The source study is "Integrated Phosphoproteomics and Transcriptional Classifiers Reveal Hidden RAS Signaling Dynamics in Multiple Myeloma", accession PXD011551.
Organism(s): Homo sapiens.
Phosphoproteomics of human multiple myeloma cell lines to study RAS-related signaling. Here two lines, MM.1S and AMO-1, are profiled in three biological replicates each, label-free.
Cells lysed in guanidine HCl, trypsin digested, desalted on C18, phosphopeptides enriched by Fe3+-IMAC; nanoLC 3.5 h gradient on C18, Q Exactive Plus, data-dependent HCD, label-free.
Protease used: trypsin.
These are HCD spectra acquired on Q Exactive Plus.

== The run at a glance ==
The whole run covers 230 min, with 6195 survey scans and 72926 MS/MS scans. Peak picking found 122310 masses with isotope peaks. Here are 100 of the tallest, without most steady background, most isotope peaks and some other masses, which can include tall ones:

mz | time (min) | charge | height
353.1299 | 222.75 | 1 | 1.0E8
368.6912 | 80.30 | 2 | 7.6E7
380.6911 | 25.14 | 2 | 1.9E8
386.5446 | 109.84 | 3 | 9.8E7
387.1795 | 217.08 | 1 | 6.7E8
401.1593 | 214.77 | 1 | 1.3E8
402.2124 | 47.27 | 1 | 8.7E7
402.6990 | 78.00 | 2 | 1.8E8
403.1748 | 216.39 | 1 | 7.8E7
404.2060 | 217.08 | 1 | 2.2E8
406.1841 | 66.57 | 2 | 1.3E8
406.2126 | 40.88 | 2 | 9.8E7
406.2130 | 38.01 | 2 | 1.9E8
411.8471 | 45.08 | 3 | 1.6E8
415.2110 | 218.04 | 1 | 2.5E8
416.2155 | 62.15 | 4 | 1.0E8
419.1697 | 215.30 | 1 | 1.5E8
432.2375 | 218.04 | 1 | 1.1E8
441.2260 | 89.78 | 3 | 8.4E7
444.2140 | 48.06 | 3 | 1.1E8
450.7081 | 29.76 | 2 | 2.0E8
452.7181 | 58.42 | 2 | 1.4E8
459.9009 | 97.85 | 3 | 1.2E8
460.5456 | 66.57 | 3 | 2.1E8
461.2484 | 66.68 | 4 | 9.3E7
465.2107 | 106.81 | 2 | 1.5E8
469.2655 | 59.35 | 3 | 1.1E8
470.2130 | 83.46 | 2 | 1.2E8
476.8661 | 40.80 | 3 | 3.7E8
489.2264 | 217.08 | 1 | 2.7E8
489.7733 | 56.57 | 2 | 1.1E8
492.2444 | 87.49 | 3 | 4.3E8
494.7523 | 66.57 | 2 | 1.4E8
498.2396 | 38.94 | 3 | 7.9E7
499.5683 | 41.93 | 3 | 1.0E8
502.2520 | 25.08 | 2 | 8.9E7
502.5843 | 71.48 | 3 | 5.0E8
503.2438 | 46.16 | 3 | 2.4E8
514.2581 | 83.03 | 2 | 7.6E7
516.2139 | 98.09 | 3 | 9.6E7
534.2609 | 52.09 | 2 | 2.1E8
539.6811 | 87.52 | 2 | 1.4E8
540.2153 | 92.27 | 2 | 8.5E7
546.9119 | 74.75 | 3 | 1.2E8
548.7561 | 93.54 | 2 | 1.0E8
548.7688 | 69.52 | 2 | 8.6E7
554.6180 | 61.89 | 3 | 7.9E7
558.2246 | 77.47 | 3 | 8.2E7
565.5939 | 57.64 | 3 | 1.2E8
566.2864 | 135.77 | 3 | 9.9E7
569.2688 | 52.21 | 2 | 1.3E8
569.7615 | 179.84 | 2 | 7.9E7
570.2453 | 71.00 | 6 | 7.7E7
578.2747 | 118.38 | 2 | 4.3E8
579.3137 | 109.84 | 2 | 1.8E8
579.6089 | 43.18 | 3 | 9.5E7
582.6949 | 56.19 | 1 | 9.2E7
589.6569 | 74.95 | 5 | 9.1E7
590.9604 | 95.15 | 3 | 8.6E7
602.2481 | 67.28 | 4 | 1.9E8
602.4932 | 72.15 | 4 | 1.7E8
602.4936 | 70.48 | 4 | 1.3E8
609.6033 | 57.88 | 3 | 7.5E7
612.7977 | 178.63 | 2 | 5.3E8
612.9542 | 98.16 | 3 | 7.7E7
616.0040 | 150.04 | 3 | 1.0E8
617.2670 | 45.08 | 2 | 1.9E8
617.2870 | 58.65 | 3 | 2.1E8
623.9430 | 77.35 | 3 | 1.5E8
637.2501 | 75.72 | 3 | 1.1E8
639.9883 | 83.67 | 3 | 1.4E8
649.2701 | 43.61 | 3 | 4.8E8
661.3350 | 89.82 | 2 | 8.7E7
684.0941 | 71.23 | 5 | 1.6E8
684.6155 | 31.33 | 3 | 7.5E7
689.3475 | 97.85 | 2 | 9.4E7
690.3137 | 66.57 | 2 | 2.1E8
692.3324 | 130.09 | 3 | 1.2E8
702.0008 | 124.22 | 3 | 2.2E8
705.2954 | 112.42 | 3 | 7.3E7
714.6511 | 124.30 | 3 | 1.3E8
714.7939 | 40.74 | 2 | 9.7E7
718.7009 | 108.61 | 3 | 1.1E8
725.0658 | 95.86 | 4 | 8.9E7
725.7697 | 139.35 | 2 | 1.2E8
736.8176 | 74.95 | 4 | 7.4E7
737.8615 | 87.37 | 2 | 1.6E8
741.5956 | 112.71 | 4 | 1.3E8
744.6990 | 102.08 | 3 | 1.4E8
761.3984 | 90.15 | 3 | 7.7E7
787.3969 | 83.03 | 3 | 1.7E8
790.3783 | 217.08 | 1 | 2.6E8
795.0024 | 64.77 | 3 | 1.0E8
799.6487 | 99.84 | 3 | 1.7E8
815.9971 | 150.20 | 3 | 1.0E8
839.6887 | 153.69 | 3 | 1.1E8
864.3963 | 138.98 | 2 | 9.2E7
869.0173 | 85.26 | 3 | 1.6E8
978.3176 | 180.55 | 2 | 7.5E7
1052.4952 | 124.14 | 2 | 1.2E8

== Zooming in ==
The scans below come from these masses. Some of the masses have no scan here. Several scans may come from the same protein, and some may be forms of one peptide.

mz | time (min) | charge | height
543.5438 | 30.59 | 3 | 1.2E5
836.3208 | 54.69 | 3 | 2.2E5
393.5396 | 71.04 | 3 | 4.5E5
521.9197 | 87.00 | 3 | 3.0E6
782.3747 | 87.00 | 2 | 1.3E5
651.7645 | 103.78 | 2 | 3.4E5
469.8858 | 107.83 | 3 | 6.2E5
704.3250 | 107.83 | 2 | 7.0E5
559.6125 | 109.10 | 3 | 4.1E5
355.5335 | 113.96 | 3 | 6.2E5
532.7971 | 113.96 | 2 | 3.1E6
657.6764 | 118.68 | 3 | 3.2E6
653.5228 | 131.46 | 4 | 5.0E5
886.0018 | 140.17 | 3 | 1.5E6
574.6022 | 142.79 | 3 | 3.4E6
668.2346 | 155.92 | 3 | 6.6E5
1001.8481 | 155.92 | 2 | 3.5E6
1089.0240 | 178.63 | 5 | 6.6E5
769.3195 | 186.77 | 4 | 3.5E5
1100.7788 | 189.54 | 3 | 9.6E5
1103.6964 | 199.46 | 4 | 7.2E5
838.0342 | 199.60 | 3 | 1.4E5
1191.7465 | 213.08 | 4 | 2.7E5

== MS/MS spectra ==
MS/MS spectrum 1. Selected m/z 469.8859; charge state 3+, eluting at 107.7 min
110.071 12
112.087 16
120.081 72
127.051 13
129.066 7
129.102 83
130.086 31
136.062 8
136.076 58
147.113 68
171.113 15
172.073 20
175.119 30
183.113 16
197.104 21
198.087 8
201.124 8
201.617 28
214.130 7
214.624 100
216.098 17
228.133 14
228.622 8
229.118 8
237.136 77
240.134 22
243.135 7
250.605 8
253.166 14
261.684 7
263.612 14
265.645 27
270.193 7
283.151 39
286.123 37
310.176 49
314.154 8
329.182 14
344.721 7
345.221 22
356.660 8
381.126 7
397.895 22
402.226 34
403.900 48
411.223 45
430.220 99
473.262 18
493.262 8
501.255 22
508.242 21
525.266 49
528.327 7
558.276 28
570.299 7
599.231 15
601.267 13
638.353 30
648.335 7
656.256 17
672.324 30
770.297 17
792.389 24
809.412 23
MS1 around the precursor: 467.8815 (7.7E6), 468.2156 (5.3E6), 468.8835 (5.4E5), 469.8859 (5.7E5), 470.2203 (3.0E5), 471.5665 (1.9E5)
Identified fragments: y1 +K (147.113), y2 +Y (310.176), y3 +T (411.223), y4 +N (525.266), y5 +L (638.353), y7 +GN (809.412), b2 +GR (214.130), b3 +S[Phospho] (381.126), b5 +FA (599.231), b6 +G (656.256), b7 +N (770.297), y1-H2O (129.102), y1-NH3 (130.086), y4-NH3 (508.242), y7-NH3 (792.389), b2-NH3 (197.104), b3-H3PO4 (283.151), b4-H3PO4 (430.220), b5-H3PO4 (501.255), b6-H3PO4 (558.276), b7-H3PO4 (672.324), internal AG (129.066), internal GN (172.073), internal NT-H2O (198.087), internal NT (216.098), internal NL (228.133), internal LNT (329.182), immonium R-NH3 (112.087), immonium F (120.081), immonium Y (136.076)
Shortlist:
* GRS[Phospho]FAGNLNTYK | 99%
Protein: ATP-dependent 6-phosphofructokinase, platelet type (PFKP, Q01813)

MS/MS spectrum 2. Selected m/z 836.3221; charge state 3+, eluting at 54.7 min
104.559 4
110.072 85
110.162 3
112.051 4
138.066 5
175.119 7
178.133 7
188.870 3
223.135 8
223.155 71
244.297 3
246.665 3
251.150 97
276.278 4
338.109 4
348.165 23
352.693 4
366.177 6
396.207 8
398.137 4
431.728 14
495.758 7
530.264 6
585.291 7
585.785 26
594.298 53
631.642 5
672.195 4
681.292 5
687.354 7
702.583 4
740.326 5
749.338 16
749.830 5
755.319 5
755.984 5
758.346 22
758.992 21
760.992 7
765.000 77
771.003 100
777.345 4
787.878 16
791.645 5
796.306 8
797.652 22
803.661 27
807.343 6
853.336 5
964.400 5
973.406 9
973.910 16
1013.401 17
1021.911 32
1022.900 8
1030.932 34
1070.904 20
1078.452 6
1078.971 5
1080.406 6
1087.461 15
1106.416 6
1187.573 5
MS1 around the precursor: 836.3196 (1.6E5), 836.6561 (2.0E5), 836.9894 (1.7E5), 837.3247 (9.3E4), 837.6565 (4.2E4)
Identified fragments: y1 +R (175.119), y4++ +GGR (223.135), y7++ +GTT (352.693), y8++ +S (396.207), y9++ +A (431.728), y10++ +Q (495.758), b2 +HL (251.150), b3 +D (366.177), b7 (796.306), b8 +G (853.336), y7-NH3 (687.354), y11-H3PO4++ (530.264), y12-H3PO4++ (594.298), y16-H3PO4++ (807.343), b3-H2O (348.165), a2 (223.155), prec-H3PO4+++ (803.661), immonium H (110.072)
Shortlist:
* HLDGEEDGS[Phospho]SDQS[Phospho]QASGTTGGRR | 65%
* HLDGEEDGSS[Phospho]DQS[Phospho]QASGTTGGRR | 30%
The peaks do not settle the modification site.
Protein: Melanoma-associated antigen D2 (MAGED2, Q9UNF1)

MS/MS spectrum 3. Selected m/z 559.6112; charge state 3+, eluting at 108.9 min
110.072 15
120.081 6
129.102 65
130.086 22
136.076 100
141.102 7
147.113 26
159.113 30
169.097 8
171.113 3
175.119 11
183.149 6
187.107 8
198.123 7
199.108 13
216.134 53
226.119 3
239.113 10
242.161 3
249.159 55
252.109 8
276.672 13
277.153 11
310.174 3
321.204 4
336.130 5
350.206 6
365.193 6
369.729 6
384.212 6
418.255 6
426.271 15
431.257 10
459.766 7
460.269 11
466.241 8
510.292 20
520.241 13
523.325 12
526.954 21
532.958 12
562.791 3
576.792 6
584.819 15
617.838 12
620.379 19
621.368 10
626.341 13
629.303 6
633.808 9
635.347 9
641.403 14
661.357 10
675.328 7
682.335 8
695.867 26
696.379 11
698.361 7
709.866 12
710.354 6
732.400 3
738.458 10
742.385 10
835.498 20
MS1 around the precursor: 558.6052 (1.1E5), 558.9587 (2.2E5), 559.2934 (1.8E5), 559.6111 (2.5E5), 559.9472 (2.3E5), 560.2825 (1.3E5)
Identified fragments: y1 +K (147.113), y2 +Y (310.174), b4++ (242.161), b9++ (520.241), b10++ +L (576.792), b11++ +N (633.808), y1-H2O (129.102), y1-NH3 (130.086), b5-H3PO4++ (276.672), b6-H3PO4++ (350.206), b11-H3PO4++ (584.819), b12-H3PO4++ (635.347), b12-H2O++ (675.328), prec-H3PO4+++ (526.954), immonium F (120.081), immonium Y (136.076)
Shortlist:
* LRGRS[Phospho]FAGNLNTYK | 90%
Protein: ATP-dependent 6-phosphofructokinase, platelet type (PFKP, Q01813)

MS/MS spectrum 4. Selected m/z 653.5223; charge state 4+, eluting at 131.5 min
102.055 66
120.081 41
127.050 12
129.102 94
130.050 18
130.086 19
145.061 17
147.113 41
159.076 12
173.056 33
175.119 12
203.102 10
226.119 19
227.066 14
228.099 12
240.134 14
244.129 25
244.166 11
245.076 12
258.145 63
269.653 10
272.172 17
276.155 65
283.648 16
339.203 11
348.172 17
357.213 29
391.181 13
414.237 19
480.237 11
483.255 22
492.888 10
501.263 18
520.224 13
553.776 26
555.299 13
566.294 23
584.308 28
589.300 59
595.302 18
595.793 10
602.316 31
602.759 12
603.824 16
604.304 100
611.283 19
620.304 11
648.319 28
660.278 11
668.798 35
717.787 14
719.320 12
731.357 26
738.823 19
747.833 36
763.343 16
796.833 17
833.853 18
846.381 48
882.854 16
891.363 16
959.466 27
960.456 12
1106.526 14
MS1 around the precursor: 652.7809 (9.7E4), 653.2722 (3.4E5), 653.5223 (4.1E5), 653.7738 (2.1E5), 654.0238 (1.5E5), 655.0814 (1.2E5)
Identified fragments: y1 +K (147.113), y2 +E (276.155), y3 +D (391.181), y4 +E (520.224), y5 +K (648.319), y6 +D (763.343), y9++ +FLT[Phospho] (602.759), y10++ +D (660.278), y11++ +D (717.787), y15++ (882.854), b2 +KD (244.129), b3 +L (357.213), b4 +G (414.237), b5 +S (501.263), b6 +T (602.316), b7 +E (731.357), b8 +D (846.381), b16++ (833.853), y1-H2O (129.102), y1-NH3 (130.086), y2-H2O (258.145), y8-H3PO4 (959.466), y8-H3PO4++ (480.237), y9-H3PO4 (1106.526), y9-H3PO4++ (553.776), y10-H3PO4++ (611.283), y11-H3PO4++ (668.798), y12-H3PO4++ (719.320), y13-H3PO4++ (747.833), y16-H3PO4++ (891.363), b2-H2O (226.119), b3-H2O (339.203), b5-H2O (483.255), b6-H2O (584.308), internal GS-H2O (127.050), internal GS (145.061), internal GT (159.076), internal DG (173.056), internal ED-H2O (227.066), internal ED (245.076), immonium E (102.055), immonium F (120.081)
Shortlist:
* KDLGSTEDGDGTDDFLT[Phospho]DKEDEK isolated at M+1 | 99%
Protein: Surfeit locus protein 2 (SURF2, Q15527)

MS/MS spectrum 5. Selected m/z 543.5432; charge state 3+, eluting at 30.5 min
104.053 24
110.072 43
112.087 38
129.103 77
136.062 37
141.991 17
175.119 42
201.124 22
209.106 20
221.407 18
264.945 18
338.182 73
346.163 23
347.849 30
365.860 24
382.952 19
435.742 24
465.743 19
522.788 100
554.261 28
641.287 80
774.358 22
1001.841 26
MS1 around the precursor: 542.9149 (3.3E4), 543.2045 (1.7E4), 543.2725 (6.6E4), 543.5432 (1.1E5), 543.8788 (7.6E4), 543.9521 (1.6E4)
Identified fragments: y1 +R (175.119), y2 +Y (338.182), y4 +SE (554.261), y5 +S (641.287), b2 +AH (209.106), b3 +H (346.163), immonium M (104.053), immonium H (110.072), immonium R-NH3 (112.087)
Shortlist:
* AHHS[Phospho]SQEMSSEYR | 50%
* AHHSS[Phospho]QEMSSEYR | 45%
The peaks do not settle the modification site.
Protein: Ethanolamine-phosphate cytidylyltransferase (PCYT2, Q99447)

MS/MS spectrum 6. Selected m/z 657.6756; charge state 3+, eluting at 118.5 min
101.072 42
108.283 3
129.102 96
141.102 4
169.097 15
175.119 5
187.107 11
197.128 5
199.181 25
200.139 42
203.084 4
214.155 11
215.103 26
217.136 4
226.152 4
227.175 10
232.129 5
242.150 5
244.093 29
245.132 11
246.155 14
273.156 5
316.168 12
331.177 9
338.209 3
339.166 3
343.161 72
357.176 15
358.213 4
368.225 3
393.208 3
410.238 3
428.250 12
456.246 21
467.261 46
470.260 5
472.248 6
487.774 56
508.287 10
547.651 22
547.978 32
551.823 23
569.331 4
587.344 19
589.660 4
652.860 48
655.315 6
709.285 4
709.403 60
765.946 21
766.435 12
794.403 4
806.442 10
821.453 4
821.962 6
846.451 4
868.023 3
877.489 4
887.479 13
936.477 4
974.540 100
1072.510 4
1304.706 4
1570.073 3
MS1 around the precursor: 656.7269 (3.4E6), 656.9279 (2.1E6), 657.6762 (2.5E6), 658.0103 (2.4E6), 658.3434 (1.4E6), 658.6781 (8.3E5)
Identified fragments: y11 (1072.510), y18++ (936.477), b2 +VD (215.103), b3 +Q (343.161), b4 +I (456.246), b5 +I (569.331), y1-H2O (129.102), y3-H3PO4 (273.156), y5-H3PO4 (467.261), y10-H3PO4 (877.489), y11-H3PO4 (974.540), y11-H3PO4++ (487.774), y12-H3PO4++ (551.823), y13-H3PO4++ (587.344), y14-H3PO4 (1304.706), y14-H3PO4++ (652.860), y15-H3PO4++ (709.403), y16-H3PO4++ (765.946), a2 (187.107), a4 (428.250), internal PA-CO (141.102), internal PA (169.097), internal II-CO (199.181), internal AK (200.139), internal MA (203.084), internal QI-CO (214.155), internal IM-CO (217.136), internal II (227.175), internal QI (242.150), internal DQ (244.093), internal IM (245.132), internal IMA (316.168), internal MAK (331.177), internal DQI (357.176), internal IIM (358.213), internal DQII (470.260), internal PAGGPK (508.287), immonium Q (101.072)
Shortlist:
* VDQIIMAKPAGGPKPPS[Phospho]GK | 99%
Protein: T-complex protein 1 subunit theta (CCT8, P50990)

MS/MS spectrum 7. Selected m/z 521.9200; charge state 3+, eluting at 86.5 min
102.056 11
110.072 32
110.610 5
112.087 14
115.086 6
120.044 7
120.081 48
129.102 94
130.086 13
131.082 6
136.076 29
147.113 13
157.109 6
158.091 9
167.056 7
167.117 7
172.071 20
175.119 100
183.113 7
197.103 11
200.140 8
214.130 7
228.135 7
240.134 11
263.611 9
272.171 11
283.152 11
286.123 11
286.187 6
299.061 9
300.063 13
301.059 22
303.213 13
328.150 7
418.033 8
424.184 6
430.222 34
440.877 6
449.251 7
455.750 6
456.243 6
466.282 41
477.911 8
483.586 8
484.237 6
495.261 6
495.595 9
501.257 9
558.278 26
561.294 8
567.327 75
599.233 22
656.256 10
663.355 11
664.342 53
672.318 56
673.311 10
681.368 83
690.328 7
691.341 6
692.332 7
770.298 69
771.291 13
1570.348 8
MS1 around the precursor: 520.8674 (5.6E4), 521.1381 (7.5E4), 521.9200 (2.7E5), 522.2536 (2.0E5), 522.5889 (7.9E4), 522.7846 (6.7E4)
Relative to scan 1, the neutral mass is about 156.10 Da heavier. Recurring here: scan 1's b2, b5, b6 and b7. Moved by the same mass: that scan's y1 to 303.213 (y2 here), y2 to 466.282 (y3 here), y3 to 567.327 (y4 here), y4 to 681.368 (y5 here).
Identified fragments: y1 +R (175.119), y2 +K (303.213), y3 +Y (466.282), y4 +T (567.327), y5 +N (681.368), b2 +GR (214.130), b5 +S[Phospho]FA (599.233), b6 +G (656.256), b7 +N (770.298), y1-H2O (157.109), y1-NH3 (158.091), y2-NH3 (286.187), y3-NH3 (449.251), y5-H2O (663.355), y5-NH3 (664.342), b2-NH3 (197.103), b3-H3PO4 (283.152), b4-H3PO4 (430.222), b5-H3PO4 (501.257), b6-H3PO4 (558.278), b7-H3PO4 (672.318), internal GN (172.071), internal NL-CO (200.140), internal NL (228.135), immonium R-NH3 (112.087), immonium F (120.081), immonium Y (136.076)
Shortlist:
* GRS[Phospho]FAGNLNTYKR | 99%
Protein: ATP-dependent 6-phosphofructokinase, platelet type (PFKP, Q01813)

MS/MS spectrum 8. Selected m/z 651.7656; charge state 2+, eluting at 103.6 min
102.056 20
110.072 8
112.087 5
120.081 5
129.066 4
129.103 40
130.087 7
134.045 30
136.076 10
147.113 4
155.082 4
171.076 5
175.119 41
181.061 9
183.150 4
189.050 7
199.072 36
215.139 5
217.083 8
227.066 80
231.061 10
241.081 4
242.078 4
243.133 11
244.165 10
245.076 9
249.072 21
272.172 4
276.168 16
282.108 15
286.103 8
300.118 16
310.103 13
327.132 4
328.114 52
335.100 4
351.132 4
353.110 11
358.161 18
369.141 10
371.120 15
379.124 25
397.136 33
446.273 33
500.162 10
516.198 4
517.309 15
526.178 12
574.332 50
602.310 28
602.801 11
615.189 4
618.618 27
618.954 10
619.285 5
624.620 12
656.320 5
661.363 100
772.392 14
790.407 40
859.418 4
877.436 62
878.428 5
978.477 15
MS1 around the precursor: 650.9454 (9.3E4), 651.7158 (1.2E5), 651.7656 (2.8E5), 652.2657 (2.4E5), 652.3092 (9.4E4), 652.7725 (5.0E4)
Identified fragments: y1 +R (175.119), y2 +T (276.168), y4 +GL (446.273), y5 +A (517.309), y6 +G (574.332), y7 +S (661.363), y8 +E (790.407), y9 +S (877.436), y10 +T (978.477), y8-H2O (772.392), b2-H3PO4 (227.066), b3-H3PO4 (328.114), internal GA (129.066), internal DT-H2O (199.072), internal LT (215.139), internal DT (217.083), immonium E (102.056), immonium R-NH3 (112.087)
Shortlist:
* [Acetyl]-S[Phospho]DTSESGAGLTR | 80%
* [Acetyl]-SDT[Phospho]SESGAGLTR | 20%
The peaks do not settle the modification site.
Protein: Melanoma-associated antigen D2 (MAGED2, Q9UNF1)

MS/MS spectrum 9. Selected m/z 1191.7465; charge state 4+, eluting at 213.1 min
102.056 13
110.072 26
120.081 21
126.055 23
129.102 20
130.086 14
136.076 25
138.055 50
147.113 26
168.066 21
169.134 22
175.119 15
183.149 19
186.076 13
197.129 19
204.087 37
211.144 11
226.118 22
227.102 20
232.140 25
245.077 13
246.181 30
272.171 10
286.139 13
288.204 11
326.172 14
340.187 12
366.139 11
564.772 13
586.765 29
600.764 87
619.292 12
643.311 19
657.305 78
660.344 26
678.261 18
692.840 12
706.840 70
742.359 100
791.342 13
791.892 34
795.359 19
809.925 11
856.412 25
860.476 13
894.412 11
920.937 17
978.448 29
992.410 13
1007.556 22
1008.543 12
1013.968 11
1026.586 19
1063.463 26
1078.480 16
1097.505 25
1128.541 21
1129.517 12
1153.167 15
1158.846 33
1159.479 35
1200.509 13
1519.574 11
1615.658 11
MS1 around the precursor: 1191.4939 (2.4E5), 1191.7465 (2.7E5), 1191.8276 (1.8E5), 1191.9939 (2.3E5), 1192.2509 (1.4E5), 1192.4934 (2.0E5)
Identified fragments: y1 +R (175.119), y2 +G (232.140), y7 (795.359), y10 +PHV (1128.541), y10++ (564.772), y18++ (1097.505), b3 +IGD (286.139), immonium E (102.056), immonium H (110.072), immonium F (120.081), immonium Y (136.076)
Shortlist:
* IGDEYAEDS[Phospho]S[Phospho]DEEDIRNTVGNVPLEWYDDFPHVGYDLDGR isolated at M+2 | 15%
* IGDEY[Phospho]AEDSSDEEDIRNTVGNVPLEWY[Phospho]DDFPHVGYDLDGR isolated at M+2 | 10%
* IGDEYAEDS[Phospho]SDEEDIRNT[Phospho]VGNVPLEWYDDFPHVGYDLDGR isolated at M+2 | 5%
* IGDEYAEDSS[Phospho]DEEDIRNT[Phospho]VGNVPLEWYDDFPHVGYDLDGR isolated at M+2 | 5%
The peaks do not settle the modification site.
Protein: Ribosome biogenesis protein BOP1 (BOP1, Q14137), if the peptide is right

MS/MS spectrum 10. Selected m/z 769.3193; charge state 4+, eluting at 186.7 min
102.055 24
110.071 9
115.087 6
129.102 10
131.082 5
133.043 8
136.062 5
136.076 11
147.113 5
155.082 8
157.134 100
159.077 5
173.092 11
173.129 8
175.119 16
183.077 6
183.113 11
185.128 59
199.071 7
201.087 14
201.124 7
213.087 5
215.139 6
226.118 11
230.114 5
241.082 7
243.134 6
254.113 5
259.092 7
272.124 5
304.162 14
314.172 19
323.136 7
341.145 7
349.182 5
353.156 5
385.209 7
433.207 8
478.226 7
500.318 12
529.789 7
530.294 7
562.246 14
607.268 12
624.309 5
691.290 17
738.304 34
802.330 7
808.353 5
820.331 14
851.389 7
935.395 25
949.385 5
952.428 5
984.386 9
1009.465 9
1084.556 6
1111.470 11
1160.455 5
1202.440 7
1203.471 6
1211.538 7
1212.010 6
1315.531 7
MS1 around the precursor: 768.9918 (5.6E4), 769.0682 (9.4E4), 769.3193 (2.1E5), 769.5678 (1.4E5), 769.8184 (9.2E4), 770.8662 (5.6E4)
Identified fragments: y1 +R (175.119), y2 +E (304.162), y3 +E (433.207), y4 +E (562.246), y5 +E (691.290), y6 +E (820.331), b2 +AL (185.128), b3 +E (314.172), b4 +A (385.209), y6-H2O (802.330), y16-H3PO4++ (984.386), y19-H3PO4++ (1160.455), a2 (157.134), internal AS-CO (131.082), internal AS (159.077), internal EA-CO (173.092), internal SL-CO (173.129), internal EA-H2O (183.077), internal SL-H2O (183.113), internal EA (201.087), internal SL (201.124), internal LE-CO (215.139), internal AAS (230.114), internal EE-H2O (241.082), internal LE (243.134), internal EAA-H2O (254.113), internal EE (259.092), internal EAA (272.124), internal SQH (353.156), immonium E (102.055), immonium H (110.071), immonium C(cam) (133.043)
Shortlist:
* ALEAASLSQHPPS[Phospho]LC[Carbamidomethyl]IS[Phospho]DSEEEEEER isolated at M+1 | 25%
* ALEAASLSQHPPSLC[Carbamidomethyl]IS[Phospho]DS[Phospho]EEEEEER isolated at M+1 | 25%
* ALEAASLSQHPPS[Phospho]LC[Carbamidomethyl]ISDS[Phospho]EEEEEER isolated at M+1 | 10%
* ALEAASLS[Phospho]QHPPS[Phospho]LC[Carbamidomethyl]ISDSEEEEEER isolated at M+1 | 10%
The peaks do not settle the modification site.
Protein: Ribosomal RNA-processing protein 8 (RRP8, O43159), if the peptide is right

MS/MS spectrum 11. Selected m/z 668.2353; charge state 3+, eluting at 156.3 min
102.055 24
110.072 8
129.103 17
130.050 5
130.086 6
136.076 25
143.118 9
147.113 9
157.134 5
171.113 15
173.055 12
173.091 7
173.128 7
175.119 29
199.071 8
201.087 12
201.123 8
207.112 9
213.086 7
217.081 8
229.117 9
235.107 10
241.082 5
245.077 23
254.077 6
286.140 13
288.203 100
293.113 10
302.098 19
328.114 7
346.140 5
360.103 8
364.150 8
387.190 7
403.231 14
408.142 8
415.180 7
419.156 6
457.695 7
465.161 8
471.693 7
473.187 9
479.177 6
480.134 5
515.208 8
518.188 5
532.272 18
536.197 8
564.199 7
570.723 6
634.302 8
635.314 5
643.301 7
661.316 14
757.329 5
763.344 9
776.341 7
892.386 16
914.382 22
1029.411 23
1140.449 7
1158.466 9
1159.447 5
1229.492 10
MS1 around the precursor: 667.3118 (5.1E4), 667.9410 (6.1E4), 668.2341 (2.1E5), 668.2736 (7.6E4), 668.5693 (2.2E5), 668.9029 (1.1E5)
Identified fragments: y1 +R (175.119), y2 +I (288.203), y3 +D (403.231), y4 +E (532.272), y5 +E (661.316), y6 +D (776.341), b2 +IG (171.113), b3 +D (286.140), b4 +E (415.180), y5-H2O (643.301), y9-H3PO4++ (564.199), a2 (143.118), a4 (387.190), internal GDE (302.098), internal EYA-H2O (346.140), internal EYA (364.150), internal DEY (408.142), internal GDEY (465.161), internal DEYA (479.177), immonium E (102.055), immonium Y (136.076)
Shortlist:
* IGDEYAEDS[Phospho]S[Phospho]DEEDIR | 95%
Protein: Ribosome biogenesis protein BOP1 (BOP1, Q14137)

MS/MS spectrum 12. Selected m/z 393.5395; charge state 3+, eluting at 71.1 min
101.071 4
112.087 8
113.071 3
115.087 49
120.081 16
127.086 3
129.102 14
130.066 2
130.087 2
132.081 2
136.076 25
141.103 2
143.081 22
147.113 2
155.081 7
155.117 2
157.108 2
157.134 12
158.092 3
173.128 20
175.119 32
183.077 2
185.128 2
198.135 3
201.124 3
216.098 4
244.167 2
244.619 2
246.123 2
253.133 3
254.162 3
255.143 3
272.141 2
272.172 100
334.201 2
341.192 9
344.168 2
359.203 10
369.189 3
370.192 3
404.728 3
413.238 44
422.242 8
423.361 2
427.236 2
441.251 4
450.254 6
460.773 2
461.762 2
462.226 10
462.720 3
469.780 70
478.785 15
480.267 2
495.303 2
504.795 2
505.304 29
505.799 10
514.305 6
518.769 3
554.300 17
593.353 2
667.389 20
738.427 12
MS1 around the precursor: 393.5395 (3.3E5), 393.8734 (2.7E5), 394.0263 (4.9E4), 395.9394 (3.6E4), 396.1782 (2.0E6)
Identified fragments: y1 +R (175.119), y2 +P (272.172), y7++ (462.226), y8++ +I (518.769), b2 +AA (143.081), y1-H2O (157.108), y1-NH3 (158.092), y2-H2O (254.162), y2-NH3 (255.143), y3-H3PO4 (341.192), y7-H3PO4++ (413.238), y8-H3PO4++ (469.780), y9-H3PO4++ (505.304), a2 (115.087), internal AI-CO (157.134), internal IS-CO (173.128), internal AI (185.128), internal IS (201.124), internal SQ (216.098), immonium Q (101.071), immonium R-NH3 (112.087)
Shortlist:
* AAISQLRS[Phospho]PR | 70%
* AAIS[Phospho]QLRSPR | 30%
The peaks do not settle the modification site.
Protein: Serine/threonine-protein kinase OSR1 (OXSR1, O95747)

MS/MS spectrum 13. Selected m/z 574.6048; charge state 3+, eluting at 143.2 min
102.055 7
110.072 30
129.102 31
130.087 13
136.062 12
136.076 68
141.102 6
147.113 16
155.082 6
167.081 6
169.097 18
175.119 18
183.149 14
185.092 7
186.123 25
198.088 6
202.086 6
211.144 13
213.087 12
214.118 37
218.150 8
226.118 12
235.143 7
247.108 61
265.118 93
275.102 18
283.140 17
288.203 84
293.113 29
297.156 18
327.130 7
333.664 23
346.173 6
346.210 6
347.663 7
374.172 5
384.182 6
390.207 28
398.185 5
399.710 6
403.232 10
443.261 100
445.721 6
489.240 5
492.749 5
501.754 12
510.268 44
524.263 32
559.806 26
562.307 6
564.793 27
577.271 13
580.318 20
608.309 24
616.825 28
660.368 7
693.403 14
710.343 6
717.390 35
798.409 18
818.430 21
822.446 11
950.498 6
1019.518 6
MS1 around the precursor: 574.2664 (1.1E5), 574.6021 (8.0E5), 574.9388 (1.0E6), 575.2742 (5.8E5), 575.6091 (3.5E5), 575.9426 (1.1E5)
Identified fragments: y1 +K (147.113), y2 +A (218.150), y4 +GA (346.210), y5 +P (443.261), y6 +H (580.318), y7 +L (693.403), y8 +E (822.446), y9 +Q (950.498), b2 +EY (293.113), y1-H2O (129.102), y1-NH3 (130.087), y10-H3PO4 (1019.518), y10-H3PO4++ (510.268), y11-H3PO4++ (559.806), y12-H3PO4++ (616.825), b2-H2O (275.102), b3-H2O (374.172), a1 (102.055), a2 (265.118), internal PG (155.082), internal VN-CO (186.123), internal VN (214.118), internal PGA (226.118), internal PGAA (297.156), immonium H (110.072), immonium Y (136.076)
Shortlist:
* EYVNVS[Phospho]QELHPGAAK | 99%
Protein: Linker for activation of T-cells family member 1 (LAT, O43561)

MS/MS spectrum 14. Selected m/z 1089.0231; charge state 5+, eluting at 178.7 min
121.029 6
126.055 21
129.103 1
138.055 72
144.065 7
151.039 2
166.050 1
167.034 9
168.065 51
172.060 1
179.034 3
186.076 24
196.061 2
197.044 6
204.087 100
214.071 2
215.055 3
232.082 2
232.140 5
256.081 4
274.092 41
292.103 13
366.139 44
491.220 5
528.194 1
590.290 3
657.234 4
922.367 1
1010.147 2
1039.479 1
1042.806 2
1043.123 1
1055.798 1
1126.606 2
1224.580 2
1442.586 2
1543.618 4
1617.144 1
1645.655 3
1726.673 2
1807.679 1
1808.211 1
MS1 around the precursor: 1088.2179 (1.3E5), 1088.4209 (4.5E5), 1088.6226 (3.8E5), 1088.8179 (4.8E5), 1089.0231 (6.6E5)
Identified fragments: none
Shortlist: none found

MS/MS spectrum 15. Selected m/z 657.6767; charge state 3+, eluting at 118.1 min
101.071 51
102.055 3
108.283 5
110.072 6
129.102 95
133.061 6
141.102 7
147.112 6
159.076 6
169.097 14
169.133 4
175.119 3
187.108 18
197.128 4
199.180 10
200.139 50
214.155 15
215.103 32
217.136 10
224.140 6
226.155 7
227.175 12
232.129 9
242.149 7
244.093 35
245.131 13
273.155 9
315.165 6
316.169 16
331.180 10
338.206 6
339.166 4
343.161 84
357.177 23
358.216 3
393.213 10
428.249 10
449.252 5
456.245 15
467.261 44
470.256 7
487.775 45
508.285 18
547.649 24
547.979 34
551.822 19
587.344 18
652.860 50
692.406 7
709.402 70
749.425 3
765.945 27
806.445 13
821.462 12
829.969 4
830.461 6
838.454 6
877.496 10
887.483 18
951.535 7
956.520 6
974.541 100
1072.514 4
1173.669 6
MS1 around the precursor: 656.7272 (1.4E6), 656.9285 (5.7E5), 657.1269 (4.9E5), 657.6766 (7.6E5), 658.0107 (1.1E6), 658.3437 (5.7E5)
Same precursor as scan 6 and at about the same time. Recurring here: that scan's b2, b3, b4 and y11.
Identified fragments: y1 +K (147.112), y11 (1072.514), b2 +VD (215.103), b3 +Q (343.161), b4 +I (456.245), y1-H2O (129.102), y3-H3PO4 (273.155), y5-H3PO4 (467.261), y7-H3PO4 (692.406), y8-H3PO4 (749.425), y9-H3PO4 (806.445), y10-H3PO4 (877.496), y11-H3PO4 (974.541), y11-H3PO4++ (487.775), y12-H3PO4++ (551.822), y13-H3PO4 (1173.669), y13-H3PO4++ (587.344), y14-H3PO4++ (652.860), y15-H3PO4++ (709.402), y16-H3PO4++ (765.945), y17-H3PO4++ (829.969), y18-H3PO4++ (887.483), a2 (187.108), a3 (315.165), a4 (428.249), internal PA-CO (141.102), internal PA (169.097), internal II-CO (199.180), internal AK (200.139), internal QI-CO (214.155), internal IM-CO (217.136), internal KP (226.155), internal II (227.175), internal QI (242.149), internal DQ (244.093), internal IM (245.131), internal IMA (316.169), internal MAK (331.180), internal DQI (357.177), internal IIM (358.216), internal PAGGPK (508.285), immonium Q (101.071)
Shortlist:
* VDQIIMAKPAGGPKPPS[Phospho]GK | 99%
Protein: T-complex protein 1 subunit theta (CCT8, P50990)

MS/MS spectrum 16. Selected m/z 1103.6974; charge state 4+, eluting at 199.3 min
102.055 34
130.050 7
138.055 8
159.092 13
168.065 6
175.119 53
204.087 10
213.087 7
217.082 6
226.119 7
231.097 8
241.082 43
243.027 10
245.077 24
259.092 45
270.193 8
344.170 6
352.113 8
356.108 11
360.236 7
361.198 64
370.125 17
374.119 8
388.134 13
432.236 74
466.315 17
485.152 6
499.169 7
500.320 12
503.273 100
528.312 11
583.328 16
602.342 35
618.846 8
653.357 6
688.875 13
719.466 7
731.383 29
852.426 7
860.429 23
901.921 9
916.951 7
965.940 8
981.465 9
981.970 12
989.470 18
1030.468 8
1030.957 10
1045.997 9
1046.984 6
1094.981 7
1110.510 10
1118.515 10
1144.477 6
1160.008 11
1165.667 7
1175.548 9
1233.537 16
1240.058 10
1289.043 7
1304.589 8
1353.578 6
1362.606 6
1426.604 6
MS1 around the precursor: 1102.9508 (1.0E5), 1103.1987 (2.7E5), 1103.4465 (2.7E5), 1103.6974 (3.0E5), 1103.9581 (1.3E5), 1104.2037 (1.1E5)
Identified fragments: y1 +R (175.119), b2 +EE (259.092), b3 +E (388.134), b2-H2O (241.082), b3-H2O (370.125), b4-H2O (499.169), a1 (102.055), a2 (231.097)
Shortlist:
* EEEEEEEEEGTYHC[Carbamidomethyl]TEC[Carbamidomethyl]EDSFDNLGELHGHFM[Oxidation]LHAR isolated at M+1 | 55%
Protein: Zinc finger protein 428 (ZNF428, Q96B54), if the peptide is right

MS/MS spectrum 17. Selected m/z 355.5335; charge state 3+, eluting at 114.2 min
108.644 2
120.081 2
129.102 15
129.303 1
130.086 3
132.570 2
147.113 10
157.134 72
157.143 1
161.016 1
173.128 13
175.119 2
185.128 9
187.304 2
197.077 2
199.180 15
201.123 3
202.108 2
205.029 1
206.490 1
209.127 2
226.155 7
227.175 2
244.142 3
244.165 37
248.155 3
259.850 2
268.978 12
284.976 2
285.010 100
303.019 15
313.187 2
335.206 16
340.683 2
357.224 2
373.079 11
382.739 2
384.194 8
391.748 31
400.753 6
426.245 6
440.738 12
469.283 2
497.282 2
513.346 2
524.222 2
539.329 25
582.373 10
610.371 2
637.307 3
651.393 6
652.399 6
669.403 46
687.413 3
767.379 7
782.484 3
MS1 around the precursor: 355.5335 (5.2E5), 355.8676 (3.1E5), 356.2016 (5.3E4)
Identified fragments: y1 +K (147.113), y2 +P (244.165), y5++ +LRS[Phospho] (340.683), y6 +S (767.379), y6++ (384.194), y7++ +L (440.738), y8++ +L (497.282), b2 +AL (185.128), y1-H2O (129.102), y1-NH3 (130.086), y2-H2O (226.155), y3-H3PO4 (313.187), y4-H3PO4 (469.283), y5-H3PO4 (582.373), y6-H3PO4 (669.403), y6-H3PO4++ (335.206), y7-H3PO4 (782.484), y7-H3PO4++ (391.748), a2 (157.134), internal LS-CO (173.128), internal LL-CO (199.180), internal LS (201.123), internal LL (227.175), internal SLR (357.224), internal SLRS[Phospho] (524.222)
Shortlist:
* ALLSLRS[Phospho]PK | 98%
Protein: Melanoma-associated antigen D2 (MAGED2, Q9UNF1)

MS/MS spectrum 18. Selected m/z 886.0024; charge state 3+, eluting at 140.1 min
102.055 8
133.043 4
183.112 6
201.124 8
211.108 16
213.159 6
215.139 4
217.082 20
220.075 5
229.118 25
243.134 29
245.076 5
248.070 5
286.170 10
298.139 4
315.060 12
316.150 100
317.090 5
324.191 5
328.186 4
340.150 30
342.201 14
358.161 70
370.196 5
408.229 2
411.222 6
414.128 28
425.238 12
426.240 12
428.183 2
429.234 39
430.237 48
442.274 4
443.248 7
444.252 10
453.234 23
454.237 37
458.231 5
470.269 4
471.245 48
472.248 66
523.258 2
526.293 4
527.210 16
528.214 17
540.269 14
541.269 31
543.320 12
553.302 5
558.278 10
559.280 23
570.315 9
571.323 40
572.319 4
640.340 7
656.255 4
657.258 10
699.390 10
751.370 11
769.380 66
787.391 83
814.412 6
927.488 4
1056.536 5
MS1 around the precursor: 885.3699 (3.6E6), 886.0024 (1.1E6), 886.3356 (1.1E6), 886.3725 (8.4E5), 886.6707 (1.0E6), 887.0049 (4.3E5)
Identified fragments: y6 (571.323), y6++ (286.170), y8 +GA (699.390), y9 +D (814.412), y10 +L (927.488), y11 +E (1056.536), b2 +C[Carbamidomethyl]S (248.070), b3-H2O (317.090), a1 (133.043), a2 (220.075), immonium E (102.055)
Shortlist:
* C[Carbamidomethyl]SSS[Phospho]SGGGS[Phospho]SGDEDGLELDGAPGGGKR | 10%
* C[Carbamidomethyl]SS[Phospho]SSGGGS[Phospho]SGDEDGLELDGAPGGGKR | 5%
* C[Carbamidomethyl]SSS[Phospho]SGGGSS[Phospho]GDEDGLELDGAPGGGKR | 5%
* C[Carbamidomethyl]SS[Phospho]SS[Phospho]GGGSSGDEDGLELDGAPGGGKR | 5%
The peaks do not settle the modification site.
Protein: Protein RCC2 (RCC2, Q9P258), if the peptide is right

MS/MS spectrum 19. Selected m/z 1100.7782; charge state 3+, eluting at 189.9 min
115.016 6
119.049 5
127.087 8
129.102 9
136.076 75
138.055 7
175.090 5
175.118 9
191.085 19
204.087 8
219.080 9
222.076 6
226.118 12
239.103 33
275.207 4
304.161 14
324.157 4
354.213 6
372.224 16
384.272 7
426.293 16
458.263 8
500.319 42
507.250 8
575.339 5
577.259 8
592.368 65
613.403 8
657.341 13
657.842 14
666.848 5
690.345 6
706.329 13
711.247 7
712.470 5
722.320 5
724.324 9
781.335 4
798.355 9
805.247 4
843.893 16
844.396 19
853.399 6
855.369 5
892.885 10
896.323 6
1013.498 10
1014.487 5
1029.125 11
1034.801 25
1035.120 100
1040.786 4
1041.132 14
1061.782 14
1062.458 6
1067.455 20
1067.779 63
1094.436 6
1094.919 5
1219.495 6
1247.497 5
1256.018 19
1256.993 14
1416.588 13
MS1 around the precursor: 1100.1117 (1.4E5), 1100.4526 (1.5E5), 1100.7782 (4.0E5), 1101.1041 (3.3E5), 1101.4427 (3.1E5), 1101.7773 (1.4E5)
Identified fragments: none
Shortlist: no peptide assigned

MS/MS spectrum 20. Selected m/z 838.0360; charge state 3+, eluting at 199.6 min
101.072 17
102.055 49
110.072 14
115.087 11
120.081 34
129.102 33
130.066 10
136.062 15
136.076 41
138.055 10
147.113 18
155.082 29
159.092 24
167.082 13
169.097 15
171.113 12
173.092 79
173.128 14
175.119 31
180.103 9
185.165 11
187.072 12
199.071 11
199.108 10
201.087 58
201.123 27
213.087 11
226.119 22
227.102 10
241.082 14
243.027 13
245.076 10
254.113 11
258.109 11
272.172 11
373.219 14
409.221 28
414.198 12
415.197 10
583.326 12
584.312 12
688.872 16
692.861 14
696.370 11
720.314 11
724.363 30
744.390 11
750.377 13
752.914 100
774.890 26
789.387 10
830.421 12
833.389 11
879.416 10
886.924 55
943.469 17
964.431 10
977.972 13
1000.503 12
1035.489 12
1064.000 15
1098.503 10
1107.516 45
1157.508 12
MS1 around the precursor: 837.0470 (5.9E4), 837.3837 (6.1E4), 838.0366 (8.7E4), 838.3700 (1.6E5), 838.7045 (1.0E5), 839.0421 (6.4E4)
Identified fragments: y1 +R (175.119), y3 +AY (409.221), y6 +SID (724.363), y8 +LY (1000.503), y11++ +RDL (692.861), y12++ +D (750.377), y15++ +GSE (886.924), y16++ +L (943.469), b2 +AE (201.087), y4-NH3++ (254.113), y17-H3PO4++ (977.972), y18-H3PO4++ (1035.489), y19-H3PO4++ (1064.000), y20-H3PO4++ (1107.516), a2 (173.092), immonium E (102.055), immonium Y (136.076)
Shortlist:
* AESGDS[Phospho]LGSEDRDLLYSIDAYR | 99%
Protein: Anillin (ANLN, Q9NQW6)

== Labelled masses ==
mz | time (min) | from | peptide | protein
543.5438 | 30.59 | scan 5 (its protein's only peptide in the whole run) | AHHS[Phospho]SQEMSSEYR (site uncertain) | PCYT2 (rests on one peptide)
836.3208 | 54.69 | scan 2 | HLDGEEDGS[Phospho]SDQS[Phospho]QASGTTGGRR (site uncertain) | MAGED2
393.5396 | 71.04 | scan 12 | AAISQLRS[Phospho]PR (site uncertain) | OXSR1
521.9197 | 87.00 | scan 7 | GRS[Phospho]FAGNLNTYKR | PFKP
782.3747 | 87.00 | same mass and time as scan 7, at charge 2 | GRS[Phospho]FAGNLNTYKR | PFKP
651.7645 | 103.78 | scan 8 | [Acetyl]-S[Phospho]DTSESGAGLTR (site uncertain) | MAGED2
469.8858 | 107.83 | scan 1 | GRS[Phospho]FAGNLNTYK | PFKP
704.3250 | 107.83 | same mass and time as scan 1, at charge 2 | GRS[Phospho]FAGNLNTYK | PFKP
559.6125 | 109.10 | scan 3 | LRGRS[Phospho]FAGNLNTYK | PFKP
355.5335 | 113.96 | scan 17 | ALLSLRS[Phospho]PK | MAGED2
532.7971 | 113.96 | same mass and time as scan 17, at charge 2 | ALLSLRS[Phospho]PK | MAGED2
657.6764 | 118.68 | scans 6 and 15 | VDQIIMAKPAGGPKPPS[Phospho]GK | CCT8
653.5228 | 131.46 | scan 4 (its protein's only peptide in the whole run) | KDLGSTEDGDGTDDFLT[Phospho]DKEDEK isolated at M+1 | SURF2 (rests on one peptide)
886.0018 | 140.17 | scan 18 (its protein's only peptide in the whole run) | C[Carbamidomethyl]SSS[Phospho]SGGGS[Phospho]SGDEDGLELDGAPGGGKR (only a guess) | RCC2, if the peptide is right (rests on one peptide)
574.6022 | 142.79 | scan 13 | EYVNVS[Phospho]QELHPGAAK | LAT
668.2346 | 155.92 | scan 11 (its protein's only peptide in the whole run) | IGDEYAEDS[Phospho]S[Phospho]DEEDIR | BOP1 (rests on one peptide)
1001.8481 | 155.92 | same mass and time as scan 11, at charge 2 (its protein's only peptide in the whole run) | IGDEYAEDS[Phospho]S[Phospho]DEEDIR | BOP1 (rests on one peptide)
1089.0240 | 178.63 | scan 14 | unknown | -
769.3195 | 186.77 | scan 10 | ALEAASLSQHPPS[Phospho]LC[Carbamidomethyl]IS[Phospho]DSEEEEEER isolated at M+1 (only a guess) | RRP8, if the peptide is right
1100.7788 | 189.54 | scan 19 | unknown | -
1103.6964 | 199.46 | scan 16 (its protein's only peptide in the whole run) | EEEEEEEEEGTYHC[Carbamidomethyl]TEC[Carbamidomethyl]EDSFDNLGELHGHFM[Oxidation]LHAR isolated at M+1 (uncertain) | ZNF428, if the peptide is right (rests on one peptide)
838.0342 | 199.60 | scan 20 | AESGDS[Phospho]LGSEDRDLLYSIDAYR | ANLN
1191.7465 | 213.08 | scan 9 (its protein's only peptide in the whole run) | IGDEYAEDS[Phospho]S[Phospho]DEEDIRNTVGNVPLEWYDDFPHVGYDLDGR isolated at M+2 (only a guess) | BOP1, if the peptide is right (rests on one peptide)

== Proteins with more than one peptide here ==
- Scans 1, 3 and 7: 3 peptides of ATP-dependent 6-phosphofructokinase, platelet type (PFKP, Q01813). These scans cover residues 382-396 of its 784 residues.
- Scans 2, 8 and 17: 3 peptides of Melanoma-associated antigen D2 (MAGED2, Q9UNF1). These scans cover residues 2-13, 182-204 and 241-249 of its 606 residues.